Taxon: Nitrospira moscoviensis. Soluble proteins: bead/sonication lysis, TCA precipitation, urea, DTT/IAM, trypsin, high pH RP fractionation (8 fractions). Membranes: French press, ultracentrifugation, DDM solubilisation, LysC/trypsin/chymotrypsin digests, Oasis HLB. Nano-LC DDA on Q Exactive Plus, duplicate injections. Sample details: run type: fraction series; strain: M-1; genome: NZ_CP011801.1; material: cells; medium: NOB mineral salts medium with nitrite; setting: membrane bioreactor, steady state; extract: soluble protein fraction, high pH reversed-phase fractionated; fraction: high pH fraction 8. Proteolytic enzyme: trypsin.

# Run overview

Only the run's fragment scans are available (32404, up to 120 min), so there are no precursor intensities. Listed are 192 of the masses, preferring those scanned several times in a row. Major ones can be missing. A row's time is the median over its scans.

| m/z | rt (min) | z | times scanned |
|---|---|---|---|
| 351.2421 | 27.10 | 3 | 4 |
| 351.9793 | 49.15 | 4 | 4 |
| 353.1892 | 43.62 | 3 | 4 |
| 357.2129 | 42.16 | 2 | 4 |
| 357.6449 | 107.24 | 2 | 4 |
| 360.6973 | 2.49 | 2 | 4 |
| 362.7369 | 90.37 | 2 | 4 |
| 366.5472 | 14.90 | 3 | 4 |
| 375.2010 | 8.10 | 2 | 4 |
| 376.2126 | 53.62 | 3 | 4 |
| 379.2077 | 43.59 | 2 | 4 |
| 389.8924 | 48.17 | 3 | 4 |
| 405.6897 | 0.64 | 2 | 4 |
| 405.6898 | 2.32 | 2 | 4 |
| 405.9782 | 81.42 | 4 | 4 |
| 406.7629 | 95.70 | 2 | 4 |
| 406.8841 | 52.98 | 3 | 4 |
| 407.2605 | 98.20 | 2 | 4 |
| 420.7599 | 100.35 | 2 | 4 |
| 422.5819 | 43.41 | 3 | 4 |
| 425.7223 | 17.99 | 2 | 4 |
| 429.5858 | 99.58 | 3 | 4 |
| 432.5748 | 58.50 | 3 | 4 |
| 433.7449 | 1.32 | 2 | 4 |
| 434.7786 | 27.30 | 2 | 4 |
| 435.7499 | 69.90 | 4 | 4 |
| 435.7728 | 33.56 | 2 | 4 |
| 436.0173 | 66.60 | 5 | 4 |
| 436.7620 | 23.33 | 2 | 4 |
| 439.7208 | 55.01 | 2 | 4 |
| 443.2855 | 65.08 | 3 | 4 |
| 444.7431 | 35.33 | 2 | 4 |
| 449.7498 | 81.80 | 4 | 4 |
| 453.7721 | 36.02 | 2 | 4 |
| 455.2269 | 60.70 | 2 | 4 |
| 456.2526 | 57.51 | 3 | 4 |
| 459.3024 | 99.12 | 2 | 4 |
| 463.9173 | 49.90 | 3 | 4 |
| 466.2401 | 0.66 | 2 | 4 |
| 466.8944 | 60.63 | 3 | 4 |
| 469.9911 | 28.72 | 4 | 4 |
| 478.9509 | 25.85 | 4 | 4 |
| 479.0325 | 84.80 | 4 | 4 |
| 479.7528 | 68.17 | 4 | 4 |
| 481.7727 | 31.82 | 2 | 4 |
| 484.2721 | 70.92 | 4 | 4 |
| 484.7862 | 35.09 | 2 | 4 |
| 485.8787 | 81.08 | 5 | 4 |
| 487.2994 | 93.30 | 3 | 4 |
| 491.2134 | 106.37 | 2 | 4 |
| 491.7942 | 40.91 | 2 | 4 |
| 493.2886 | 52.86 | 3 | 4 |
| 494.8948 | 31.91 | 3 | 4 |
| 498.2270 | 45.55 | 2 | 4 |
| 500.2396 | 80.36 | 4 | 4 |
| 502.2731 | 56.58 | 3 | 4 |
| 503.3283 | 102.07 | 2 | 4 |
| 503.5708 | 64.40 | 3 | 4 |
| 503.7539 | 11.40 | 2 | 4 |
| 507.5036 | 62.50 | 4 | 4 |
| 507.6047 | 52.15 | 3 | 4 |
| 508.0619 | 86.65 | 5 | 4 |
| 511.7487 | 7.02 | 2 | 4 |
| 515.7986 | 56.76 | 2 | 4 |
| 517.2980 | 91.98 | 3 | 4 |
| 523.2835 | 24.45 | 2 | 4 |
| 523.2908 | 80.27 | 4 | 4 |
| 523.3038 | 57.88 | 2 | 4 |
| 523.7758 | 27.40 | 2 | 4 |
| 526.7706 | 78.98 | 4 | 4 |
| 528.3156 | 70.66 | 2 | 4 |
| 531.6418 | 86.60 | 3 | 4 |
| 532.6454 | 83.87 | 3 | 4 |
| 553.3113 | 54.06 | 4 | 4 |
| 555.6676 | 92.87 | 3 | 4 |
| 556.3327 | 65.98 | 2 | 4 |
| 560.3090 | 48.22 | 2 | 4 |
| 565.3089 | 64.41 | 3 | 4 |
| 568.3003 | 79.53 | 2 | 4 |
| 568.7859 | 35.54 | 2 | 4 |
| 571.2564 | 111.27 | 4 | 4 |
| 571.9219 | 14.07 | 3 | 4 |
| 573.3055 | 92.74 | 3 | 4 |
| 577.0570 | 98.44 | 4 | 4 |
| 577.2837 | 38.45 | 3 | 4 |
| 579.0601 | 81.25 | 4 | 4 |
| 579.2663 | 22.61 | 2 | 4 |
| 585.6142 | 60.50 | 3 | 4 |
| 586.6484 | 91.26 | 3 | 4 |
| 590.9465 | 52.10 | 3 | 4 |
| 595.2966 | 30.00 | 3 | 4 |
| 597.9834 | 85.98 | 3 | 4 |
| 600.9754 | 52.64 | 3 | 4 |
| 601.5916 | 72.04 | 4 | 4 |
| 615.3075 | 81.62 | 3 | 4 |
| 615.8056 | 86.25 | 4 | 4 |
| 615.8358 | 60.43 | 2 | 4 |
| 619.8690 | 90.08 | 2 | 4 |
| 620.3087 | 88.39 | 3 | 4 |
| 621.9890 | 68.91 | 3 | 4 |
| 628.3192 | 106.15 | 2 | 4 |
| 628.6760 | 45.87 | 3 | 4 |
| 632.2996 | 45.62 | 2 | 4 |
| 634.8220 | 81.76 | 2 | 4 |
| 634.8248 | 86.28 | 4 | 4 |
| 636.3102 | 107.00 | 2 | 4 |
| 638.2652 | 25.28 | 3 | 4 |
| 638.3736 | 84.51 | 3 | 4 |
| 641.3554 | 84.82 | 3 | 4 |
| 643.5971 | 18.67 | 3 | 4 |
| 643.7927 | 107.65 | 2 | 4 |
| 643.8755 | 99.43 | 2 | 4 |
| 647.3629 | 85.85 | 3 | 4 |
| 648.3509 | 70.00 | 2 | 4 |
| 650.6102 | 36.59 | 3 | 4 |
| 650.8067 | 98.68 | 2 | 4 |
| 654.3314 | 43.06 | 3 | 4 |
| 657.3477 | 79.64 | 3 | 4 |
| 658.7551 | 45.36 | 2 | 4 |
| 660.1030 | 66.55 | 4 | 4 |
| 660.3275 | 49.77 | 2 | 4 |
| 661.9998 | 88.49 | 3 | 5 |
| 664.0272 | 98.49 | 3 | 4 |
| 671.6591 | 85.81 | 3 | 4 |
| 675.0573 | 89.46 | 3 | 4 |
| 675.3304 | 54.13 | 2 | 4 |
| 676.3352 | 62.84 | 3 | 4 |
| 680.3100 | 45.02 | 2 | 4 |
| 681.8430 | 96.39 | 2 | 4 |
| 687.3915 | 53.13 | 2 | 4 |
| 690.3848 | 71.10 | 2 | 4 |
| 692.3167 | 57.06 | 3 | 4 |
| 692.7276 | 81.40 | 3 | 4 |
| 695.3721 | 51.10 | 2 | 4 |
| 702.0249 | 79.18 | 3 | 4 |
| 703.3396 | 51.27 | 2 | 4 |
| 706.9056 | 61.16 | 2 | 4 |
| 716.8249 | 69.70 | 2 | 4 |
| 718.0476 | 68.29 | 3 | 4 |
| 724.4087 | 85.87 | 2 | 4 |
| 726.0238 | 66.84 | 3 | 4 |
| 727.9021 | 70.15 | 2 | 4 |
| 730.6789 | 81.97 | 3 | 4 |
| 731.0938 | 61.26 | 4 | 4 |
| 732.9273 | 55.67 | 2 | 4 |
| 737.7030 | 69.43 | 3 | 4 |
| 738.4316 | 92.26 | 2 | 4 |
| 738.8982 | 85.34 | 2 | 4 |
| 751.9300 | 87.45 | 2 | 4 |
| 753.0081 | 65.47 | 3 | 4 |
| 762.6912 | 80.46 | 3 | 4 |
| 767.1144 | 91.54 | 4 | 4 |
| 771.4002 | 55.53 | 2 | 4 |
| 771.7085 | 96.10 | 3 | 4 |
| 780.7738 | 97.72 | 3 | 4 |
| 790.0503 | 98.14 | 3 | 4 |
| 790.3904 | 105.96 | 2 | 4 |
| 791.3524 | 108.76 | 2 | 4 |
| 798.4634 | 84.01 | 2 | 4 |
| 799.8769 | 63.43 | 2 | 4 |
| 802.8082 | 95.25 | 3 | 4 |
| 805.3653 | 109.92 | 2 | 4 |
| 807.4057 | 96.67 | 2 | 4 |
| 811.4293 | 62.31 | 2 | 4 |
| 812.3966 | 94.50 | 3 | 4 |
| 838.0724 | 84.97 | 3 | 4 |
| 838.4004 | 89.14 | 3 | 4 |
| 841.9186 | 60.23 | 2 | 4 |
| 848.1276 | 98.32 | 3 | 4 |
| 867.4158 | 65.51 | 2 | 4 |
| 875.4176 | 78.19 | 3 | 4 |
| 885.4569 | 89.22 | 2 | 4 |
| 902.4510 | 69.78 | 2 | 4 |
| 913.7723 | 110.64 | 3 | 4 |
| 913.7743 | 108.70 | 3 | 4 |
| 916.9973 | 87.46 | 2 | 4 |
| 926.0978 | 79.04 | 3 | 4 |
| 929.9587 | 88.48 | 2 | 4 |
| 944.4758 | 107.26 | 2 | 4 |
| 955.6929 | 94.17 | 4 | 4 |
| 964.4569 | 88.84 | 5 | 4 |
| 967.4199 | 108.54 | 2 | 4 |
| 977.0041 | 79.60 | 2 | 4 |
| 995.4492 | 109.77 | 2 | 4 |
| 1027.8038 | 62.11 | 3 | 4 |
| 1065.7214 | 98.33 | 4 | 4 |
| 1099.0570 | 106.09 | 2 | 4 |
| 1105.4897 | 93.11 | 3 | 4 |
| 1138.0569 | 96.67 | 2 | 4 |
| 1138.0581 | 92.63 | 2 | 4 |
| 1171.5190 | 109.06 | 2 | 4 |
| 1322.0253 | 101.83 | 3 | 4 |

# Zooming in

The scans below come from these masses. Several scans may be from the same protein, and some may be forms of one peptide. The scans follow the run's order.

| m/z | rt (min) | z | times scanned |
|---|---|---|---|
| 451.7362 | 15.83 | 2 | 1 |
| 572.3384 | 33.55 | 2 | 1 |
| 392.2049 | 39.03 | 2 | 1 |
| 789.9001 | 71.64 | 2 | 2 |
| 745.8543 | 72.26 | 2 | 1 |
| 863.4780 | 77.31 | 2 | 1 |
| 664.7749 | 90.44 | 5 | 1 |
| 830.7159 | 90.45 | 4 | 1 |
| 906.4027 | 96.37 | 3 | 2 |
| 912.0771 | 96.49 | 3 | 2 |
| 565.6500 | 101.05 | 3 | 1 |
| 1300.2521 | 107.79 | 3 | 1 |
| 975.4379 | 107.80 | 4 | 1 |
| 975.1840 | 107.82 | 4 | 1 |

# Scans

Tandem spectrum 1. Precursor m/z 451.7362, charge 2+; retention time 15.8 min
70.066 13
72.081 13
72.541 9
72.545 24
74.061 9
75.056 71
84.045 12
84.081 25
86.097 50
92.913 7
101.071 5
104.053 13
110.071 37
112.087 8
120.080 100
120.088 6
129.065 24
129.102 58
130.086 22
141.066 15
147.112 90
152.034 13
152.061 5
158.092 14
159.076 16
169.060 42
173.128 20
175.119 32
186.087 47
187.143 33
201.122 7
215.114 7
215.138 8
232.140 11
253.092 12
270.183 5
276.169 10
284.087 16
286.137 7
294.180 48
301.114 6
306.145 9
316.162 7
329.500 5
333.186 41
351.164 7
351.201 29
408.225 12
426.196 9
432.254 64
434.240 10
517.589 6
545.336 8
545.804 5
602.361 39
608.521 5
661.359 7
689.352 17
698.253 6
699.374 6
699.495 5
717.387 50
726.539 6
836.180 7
Peak assignments:
175.119,y1 +R
232.140,y2 +G
333.186,y3 +T
432.254,y4 +V
545.336,y5 +L
602.361,y6 +G
717.387,y7 +D
186.087,b2 +GQ
301.114,b3 +D
215.114,y2-NH3
316.162,y3-NH3
699.374,y7-H2O
169.060,b2-NH3
284.087,b3-NH3
158.092,a2
286.137,DGL internal
72.081,immonium V
74.061,immonium T
84.045,immonium Q-NH3
86.097,immonium L/I
101.071,immonium Q
112.087,immonium R-NH3
Ranking:
- GQDGLVTGR - near certain, 99%

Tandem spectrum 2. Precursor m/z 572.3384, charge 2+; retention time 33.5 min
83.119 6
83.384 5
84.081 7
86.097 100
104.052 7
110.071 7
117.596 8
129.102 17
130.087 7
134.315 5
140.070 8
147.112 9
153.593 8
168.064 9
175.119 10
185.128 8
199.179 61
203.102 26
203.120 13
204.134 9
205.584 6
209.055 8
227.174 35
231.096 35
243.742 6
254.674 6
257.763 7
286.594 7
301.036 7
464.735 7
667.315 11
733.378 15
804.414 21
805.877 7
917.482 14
Peak assignments:
147.112,y1 +K
204.134,y2 +G
733.378,y8
804.414,y9 +A
227.174,b2 +LI
129.102,y1-H2O
130.087,y1-NH3
199.179,a2
185.128,IA internal
84.081,immonium K-NH3
86.097,immonium L/I
Ranking:
- LIIAGTQSGVGK - very likely, 90%

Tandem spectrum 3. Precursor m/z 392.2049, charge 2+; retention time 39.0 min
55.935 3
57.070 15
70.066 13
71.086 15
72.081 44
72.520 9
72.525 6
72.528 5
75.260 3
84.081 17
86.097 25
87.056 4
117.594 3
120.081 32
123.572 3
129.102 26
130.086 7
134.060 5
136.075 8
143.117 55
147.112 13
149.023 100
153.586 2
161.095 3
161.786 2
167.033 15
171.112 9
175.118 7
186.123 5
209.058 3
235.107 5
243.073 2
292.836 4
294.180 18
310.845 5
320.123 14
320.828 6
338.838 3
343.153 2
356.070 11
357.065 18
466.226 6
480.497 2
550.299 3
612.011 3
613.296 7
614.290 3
Peak assignments:
147.112,y1 +K
294.180,y2 +F
466.226,y4 +GD
613.296,y5 +F
171.112,b2 +AV
129.102,y1-H2O
130.086,y1-NH3
143.117,a2
320.123,FGD internal
72.081,immonium V
84.081,immonium K-NH3
120.081,immonium F
Ranking:
- AVFGDFK - near certain, 98%

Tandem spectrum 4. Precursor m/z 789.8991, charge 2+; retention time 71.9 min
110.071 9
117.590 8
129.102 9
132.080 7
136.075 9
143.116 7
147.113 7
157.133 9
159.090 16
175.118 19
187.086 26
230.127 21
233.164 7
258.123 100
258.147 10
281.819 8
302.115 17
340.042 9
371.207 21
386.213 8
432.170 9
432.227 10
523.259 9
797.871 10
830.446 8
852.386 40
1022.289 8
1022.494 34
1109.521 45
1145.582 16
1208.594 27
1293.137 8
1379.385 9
Peak assignments:
175.118,y1 +R
523.259,y4 +SFN
852.386,y8
1022.494,y10 +GI
1109.521,y11 +S
1208.594,y12 +V
258.123,b2 +AW
371.207,b3 +L
230.127,a2
159.090,immonium W
Ranking:
- AWLVSGIGNSASFNR - near certain, 99%

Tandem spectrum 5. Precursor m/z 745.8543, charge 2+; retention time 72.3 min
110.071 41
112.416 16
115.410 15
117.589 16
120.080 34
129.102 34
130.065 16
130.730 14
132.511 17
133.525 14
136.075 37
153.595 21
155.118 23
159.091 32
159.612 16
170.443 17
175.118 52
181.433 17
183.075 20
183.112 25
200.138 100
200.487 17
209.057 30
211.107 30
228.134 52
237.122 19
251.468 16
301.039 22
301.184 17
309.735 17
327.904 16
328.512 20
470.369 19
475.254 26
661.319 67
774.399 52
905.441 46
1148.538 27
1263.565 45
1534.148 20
Peak assignments:
175.118,y1 +R
475.254,y4 +SVN
661.319,y6 +GE
774.399,y7 +L
905.441,y8 +M
1148.538,y10 +GW
1263.565,y11 +D
228.134,b2 +NL
211.107,b2-NH3
200.138,a2
159.091,immonium W
Ranking:
- NLDGWMLGESVNR - near certain, 99%

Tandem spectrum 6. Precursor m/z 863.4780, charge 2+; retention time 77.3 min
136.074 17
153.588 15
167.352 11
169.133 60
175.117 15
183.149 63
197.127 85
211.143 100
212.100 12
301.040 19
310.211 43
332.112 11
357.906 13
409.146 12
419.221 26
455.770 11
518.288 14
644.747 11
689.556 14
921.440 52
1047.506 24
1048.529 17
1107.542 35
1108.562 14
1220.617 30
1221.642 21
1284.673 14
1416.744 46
Peak assignments:
419.221,y5
518.288,y6 +V
921.440,y10
1107.542,y12 +SV
1220.617,y13 +I
1416.744,y15 +PV
211.143,b2 +LP
310.211,b3 +V
183.149,a2
169.133,PV-CO internal
197.127,PV internal
Ranking:
- LPVPVISVGNMTVGGTGK - very likely, 90%

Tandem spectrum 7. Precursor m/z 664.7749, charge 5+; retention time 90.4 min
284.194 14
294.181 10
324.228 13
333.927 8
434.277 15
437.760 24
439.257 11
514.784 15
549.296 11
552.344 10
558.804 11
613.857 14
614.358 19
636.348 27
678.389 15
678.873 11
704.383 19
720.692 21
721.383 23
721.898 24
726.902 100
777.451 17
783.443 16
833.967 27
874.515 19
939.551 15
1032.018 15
Peak assignments:
434.277,y7 2+
613.857,y10 2+ +MID
726.902,y12 2+ +PE
783.443,y13 2+ +L
833.967,y14 2+ +T
704.383,b6
514.784,b9 2+ +PNL
636.348,b12 2+ +SVG
549.296,b10-H2O 2+
614.358,y10 2+ isotope
Ranking:
- ERPHLAPNLSVGLGPITLPEMIDRPQLVVR as its M+2 isotope - very likely, 90%

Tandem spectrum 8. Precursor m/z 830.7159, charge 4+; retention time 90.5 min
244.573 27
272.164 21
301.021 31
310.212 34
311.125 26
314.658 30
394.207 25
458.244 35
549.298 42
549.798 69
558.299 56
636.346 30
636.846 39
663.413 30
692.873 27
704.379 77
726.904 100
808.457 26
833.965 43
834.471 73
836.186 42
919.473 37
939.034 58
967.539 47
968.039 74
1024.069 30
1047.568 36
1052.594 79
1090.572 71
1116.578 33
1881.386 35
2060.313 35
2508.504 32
Peak assignments:
726.904,y12 2+
833.965,y14 2+ +TL
939.034,y16 2+ +PI
967.539,y17 2+ +G
1052.594,y19 2+ +GL
704.379,b6
458.244,b8 2+ +PN
558.299,b10 2+ +LS
636.346,b12 2+ +VG
549.298,b10-H2O 2+
549.798,b10-H2O 2+ isotope
636.846,b12 2+ isotope
834.471,y14 2+ isotope
968.039,y17 2+ isotope
Ranking:
- ERPHLAPNLSVGLGPITLPEMIDRPQLVVR as its M+2 isotope - very likely, 90%

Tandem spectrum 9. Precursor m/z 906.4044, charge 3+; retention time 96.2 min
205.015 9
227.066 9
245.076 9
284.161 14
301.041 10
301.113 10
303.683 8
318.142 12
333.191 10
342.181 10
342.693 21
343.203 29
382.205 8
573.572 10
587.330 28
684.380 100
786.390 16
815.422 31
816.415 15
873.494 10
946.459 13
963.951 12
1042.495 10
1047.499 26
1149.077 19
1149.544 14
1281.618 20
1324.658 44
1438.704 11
Peak assignments:
343.203,y3 +PAR
587.330,y5 +PF
684.380,y6 +P
342.693,y6 2+
815.422,y7 +M
946.459,y8 +M
1047.499,y9 +T
1281.618,y11 +SF
301.113,QDG internal
342.181,PPF internal
Ranking:
- TC[Carbamidomethyl]LAC[Carbamidomethyl]QTAVQDGMSFTMMPPFPAR - very likely, 90%

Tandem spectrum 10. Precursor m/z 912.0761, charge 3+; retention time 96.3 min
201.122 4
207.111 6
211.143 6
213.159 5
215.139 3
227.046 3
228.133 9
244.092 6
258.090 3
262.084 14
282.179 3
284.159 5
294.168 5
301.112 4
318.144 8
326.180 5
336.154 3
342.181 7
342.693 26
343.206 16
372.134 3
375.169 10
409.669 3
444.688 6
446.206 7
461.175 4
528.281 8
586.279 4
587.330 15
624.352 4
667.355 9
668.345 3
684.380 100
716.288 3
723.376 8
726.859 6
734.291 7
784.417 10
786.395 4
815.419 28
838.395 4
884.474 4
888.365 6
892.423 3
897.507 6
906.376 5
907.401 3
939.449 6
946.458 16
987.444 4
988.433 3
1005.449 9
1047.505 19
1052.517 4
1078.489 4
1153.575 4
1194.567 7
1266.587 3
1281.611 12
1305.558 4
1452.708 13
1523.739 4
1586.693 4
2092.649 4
Peak assignments:
343.206,y3 +PAR
587.330,y5 +PF
294.168,y5 2+
684.380,y6 +P
342.693,y6 2+
815.419,y7 +M
946.458,y8 +M
1047.505,y9 +T
1194.567,y10 +F
1281.611,y11 +S
262.084,b2 +TC[Carbamidomethyl]
375.169,b3 +L
446.206,b4 +A
734.291,b6 +C[Carbamidomethyl]Q
906.376,b8 +TA
1005.449,b9 +V
1305.558,b12 +QDG
326.180,y3-NH3
667.355,y6-NH3
716.288,b6-H2O
888.365,b8-H2O
987.444,b9-H2O
988.433,b9-NH3
228.133,VQ internal
244.092,QD internal
301.112,QDG internal
318.144,SFT-H2O internal
336.154,SFT internal
342.181,PPF internal
461.175,AC[Carbamidomethyl]QT internal
Ranking:
- TC[Carbamidomethyl]LAC[Carbamidomethyl]QTAVQDGM[Oxidation]SFTMMPPFPAR as its M+1 isotope - very likely, 90%

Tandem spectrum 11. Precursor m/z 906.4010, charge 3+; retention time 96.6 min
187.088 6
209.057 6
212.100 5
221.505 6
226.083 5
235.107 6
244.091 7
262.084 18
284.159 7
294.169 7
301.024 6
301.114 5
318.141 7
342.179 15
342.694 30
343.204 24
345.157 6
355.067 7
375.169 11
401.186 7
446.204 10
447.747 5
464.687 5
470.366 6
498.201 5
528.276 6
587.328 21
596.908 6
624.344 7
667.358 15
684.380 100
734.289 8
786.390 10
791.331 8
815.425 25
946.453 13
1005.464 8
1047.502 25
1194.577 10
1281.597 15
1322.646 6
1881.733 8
Same precursor as scan 9 and at about the same time. Recurring here: scan 9's y3, y5, y6, y6 2+, y7, y8, y9 and y11.
Peak assignments:
343.204,y3 +PAR
587.328,y5 +PF
294.169,y5 2+
684.380,y6 +P
342.694,y6 2+
815.425,y7 +M
946.453,y8 +M
1047.502,y9 +T
1194.577,y10 +F
1281.597,y11 +S
262.084,b2 +TC[Carbamidomethyl]
375.169,b3 +L
446.204,b4 +A
734.289,b6 +C[Carbamidomethyl]Q
1005.464,b9 +TAV
667.358,y6-NH3
235.107,SF internal
244.091,QD internal
301.114,QDG internal
342.179,PPF internal
345.157,C[Carbamidomethyl]LA internal
Ranking:
- TC[Carbamidomethyl]LAC[Carbamidomethyl]QTAVQDGMSFTMMPPFPAR - near certain, 99%

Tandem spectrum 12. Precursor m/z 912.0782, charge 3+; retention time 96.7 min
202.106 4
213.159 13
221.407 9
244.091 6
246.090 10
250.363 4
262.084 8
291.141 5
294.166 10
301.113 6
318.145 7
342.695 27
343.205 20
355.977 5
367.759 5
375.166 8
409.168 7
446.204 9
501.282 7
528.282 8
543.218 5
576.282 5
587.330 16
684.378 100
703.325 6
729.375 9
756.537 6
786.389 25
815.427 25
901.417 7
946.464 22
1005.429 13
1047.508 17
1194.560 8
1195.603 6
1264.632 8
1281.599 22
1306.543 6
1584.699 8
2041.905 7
Peak assignments:
343.205,y3 +PAR
587.330,y5 +PF
294.166,y5 2+
684.378,y6 +P
342.695,y6 2+
815.427,y7 +M
946.464,y8 +M
1047.508,y9 +T
1194.560,y10 +F
1281.599,y11 +S
262.084,b2 +TC[Carbamidomethyl]
375.166,b3 +L
446.204,b4 +A
1005.429,b9
244.091,QD internal
301.113,QDG internal
Ranking:
- TC[Carbamidomethyl]LAC[Carbamidomethyl]QTAVQDGM[Oxidation]SFTMMPPFPAR as its M+1 isotope - very likely, 85%

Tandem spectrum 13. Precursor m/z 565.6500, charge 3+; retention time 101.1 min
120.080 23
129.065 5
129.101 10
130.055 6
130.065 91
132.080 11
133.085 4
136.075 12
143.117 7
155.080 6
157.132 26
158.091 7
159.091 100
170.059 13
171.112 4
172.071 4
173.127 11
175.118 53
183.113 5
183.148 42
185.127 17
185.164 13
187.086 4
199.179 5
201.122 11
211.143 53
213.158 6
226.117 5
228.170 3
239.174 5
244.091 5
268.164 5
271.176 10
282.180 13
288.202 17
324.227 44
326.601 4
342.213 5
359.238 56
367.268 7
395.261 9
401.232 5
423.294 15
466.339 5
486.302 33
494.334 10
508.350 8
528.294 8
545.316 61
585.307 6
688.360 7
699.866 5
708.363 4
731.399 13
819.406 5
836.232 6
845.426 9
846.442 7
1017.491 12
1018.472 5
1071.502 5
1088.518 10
Peak assignments:
175.118,y1 +R
288.202,y2 +L
359.238,y3 +A
545.316,y4 +W
731.399,y5 +W
845.426,y6 +N
1017.491,y8 +GD
1088.518,y9 +A
185.127,b2 +LA
282.180,b3 +P
395.261,b4 +L
508.350,b5 +L
158.091,y1-NH3
271.176,y2-NH3
342.213,y3-NH3
528.294,y4-NH3
1071.502,y9-NH3
157.132,a2
367.268,a4
129.065,AG internal
143.117,VA-CO internal
171.112,VA internal
183.148,PL-CO internal
185.164,LV-CO internal
211.143,PL internal
213.158,LV internal
244.091,AGD internal
324.227,PLL internal
423.294,PLLV internal
494.334,PLLVA internal
159.091,immonium W
Ranking:
- LAPLLVAGDNWWALR - near certain, 99%

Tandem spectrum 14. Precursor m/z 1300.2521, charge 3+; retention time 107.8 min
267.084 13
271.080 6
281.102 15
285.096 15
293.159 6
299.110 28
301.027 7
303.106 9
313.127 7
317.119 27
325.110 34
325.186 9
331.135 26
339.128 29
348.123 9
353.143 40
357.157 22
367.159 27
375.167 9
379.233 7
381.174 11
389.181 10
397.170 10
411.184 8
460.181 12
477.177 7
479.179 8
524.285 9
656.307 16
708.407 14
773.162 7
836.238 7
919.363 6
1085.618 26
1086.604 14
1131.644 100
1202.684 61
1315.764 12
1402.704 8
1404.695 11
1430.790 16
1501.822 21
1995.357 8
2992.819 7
Peak assignments:
524.285,y4
708.407,y6 +AL
1131.644,y10
1202.684,y11 +A
1315.764,y12 +I
1430.790,y13 +D
1501.822,y14 +A
325.186,PNL internal
357.157,PVC[Carbamidomethyl] internal
460.181,C[Carbamidomethyl]IAD internal
656.307,PVC[Carbamidomethyl]IAD internal
Ranking:
- SVSEMFMDC[Carbamidomethyl]VMC[Carbamidomethyl]GMC[Carbamidomethyl]TPVC[Carbamidomethyl]IADIAPNLVALYVSR as its M+2 isotope - toss-up, 60%

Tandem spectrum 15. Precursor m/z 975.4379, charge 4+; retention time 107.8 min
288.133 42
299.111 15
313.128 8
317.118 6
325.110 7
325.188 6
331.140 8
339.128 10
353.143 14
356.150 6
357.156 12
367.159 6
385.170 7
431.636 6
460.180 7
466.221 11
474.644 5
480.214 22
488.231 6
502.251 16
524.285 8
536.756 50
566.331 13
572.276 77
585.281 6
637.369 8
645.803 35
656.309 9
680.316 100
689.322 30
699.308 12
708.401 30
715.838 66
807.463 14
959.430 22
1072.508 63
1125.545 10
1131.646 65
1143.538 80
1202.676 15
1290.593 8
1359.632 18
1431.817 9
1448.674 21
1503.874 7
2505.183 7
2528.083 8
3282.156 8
Peak assignments:
524.285,y4
637.369,y5 +L
708.401,y6 +A
807.463,y7 +V
1131.646,y10 +PNL
566.331,y10 2+
1202.676,y11 +A
385.170,b4-H2O
Ranking:
- SVSEMFMDC[Carbamidomethyl]VMC[Carbamidomethyl]GMC[Carbamidomethyl]TPVC[Carbamidomethyl]IADIAPNLVALYVSR as its M+2 isotope - toss-up, 60%

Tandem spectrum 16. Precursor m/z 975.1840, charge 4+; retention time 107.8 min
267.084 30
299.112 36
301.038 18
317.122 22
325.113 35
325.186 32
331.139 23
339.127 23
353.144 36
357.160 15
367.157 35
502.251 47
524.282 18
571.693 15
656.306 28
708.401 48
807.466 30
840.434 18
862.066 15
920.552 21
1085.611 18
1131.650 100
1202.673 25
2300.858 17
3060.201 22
Peak assignments:
524.282,y4
708.401,y6 +AL
807.466,y7 +V
920.552,y8 +L
1131.650,y10 +PN
1202.673,y11 +A
325.186,PNL internal
357.160,PVC[Carbamidomethyl] internal
656.306,PVC[Carbamidomethyl]IAD internal
Ranking:
- SVSEMFMDC[Carbamidomethyl]VMC[Carbamidomethyl]GMC[Carbamidomethyl]TPVC[Carbamidomethyl]IADIAPNLVALYVSR as its M+1 isotope - toss-up, 60%

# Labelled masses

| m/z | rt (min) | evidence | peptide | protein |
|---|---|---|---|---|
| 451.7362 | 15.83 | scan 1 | GQDGLVTGR | cbiA |
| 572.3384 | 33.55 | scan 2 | LIIAGTQSGVGK | cbiA |
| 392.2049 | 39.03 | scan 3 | AVFGDFK | Ferredoxin (A0A0K2G870) |
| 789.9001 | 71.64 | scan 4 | AWLVSGIGNSASFNR | lpxK |
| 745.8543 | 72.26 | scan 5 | NLDGWMLGESVNR | cbiA |
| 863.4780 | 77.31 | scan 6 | LPVPVISVGNMTVGGTGK | lpxK |
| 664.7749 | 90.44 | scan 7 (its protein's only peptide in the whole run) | ERPHLAPNLSVGLGPITLPEMIDRPQLVVR as its M+2 isotope | ABC-type transport auxiliary lipoprotein component domain-containing protein (A0A0K2G6C7) (rests on one peptide) |
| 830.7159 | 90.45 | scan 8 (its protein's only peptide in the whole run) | ERPHLAPNLSVGLGPITLPEMIDRPQLVVR as its M+2 isotope | ABC-type transport auxiliary lipoprotein component domain-containing protein (A0A0K2G6C7) (rests on one peptide) |
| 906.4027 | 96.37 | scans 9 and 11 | TC[Carbamidomethyl]LAC[Carbamidomethyl]QTAVQDGMSFTMMPPFPAR | Ferredoxin (A0A0K2G870) |
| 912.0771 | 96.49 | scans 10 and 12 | TC[Carbamidomethyl]LAC[Carbamidomethyl]QTAVQDGM[Oxidation]SFTMMPPFPAR as its M+1 isotope | Ferredoxin (A0A0K2G870) |
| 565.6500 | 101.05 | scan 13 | LAPLLVAGDNWWALR | lpxK |
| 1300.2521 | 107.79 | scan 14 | SVSEMFMDC[Carbamidomethyl]VMC[Carbamidomethyl]GMC[Carbamidomethyl]TPVC[Carbamidomethyl]IADIAPNLVALYVSR as its M+2 isotope (uncertain) | Ferredoxin (A0A0K2G870), if the peptide is right |
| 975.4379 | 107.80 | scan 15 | SVSEMFMDC[Carbamidomethyl]VMC[Carbamidomethyl]GMC[Carbamidomethyl]TPVC[Carbamidomethyl]IADIAPNLVALYVSR as its M+2 isotope (uncertain) | Ferredoxin (A0A0K2G870), if the peptide is right |
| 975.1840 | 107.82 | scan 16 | SVSEMFMDC[Carbamidomethyl]VMC[Carbamidomethyl]GMC[Carbamidomethyl]TPVC[Carbamidomethyl]IADIAPNLVALYVSR as its M+1 isotope (uncertain) | Ferredoxin (A0A0K2G870), if the peptide is right |

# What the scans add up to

- Scans 1, 2 and 5: 3 peptides of Cobyrinate a,c-diamide synthase (cbiA, A0A0K2GBA6). These scans cover residues 6-17, 60-72 and 422-430 of its 468 residues.
- Scans 3, 9, 10, 11 and 12: 2 peptides of Ferredoxin (NITMOv2_0694, A0A0K2G870). These scans cover residues 77-100 and 149-155 of its 237 residues. Scans 14, 15 and 16 may belong here too.
- Scans 4, 6 and 13: 3 peptides of Tetraacyldisaccharide 4'-kinase (lpxK, A0A0K2GG44). These scans cover residues 42-59, 253-267 and 318-332 of its 354 residues.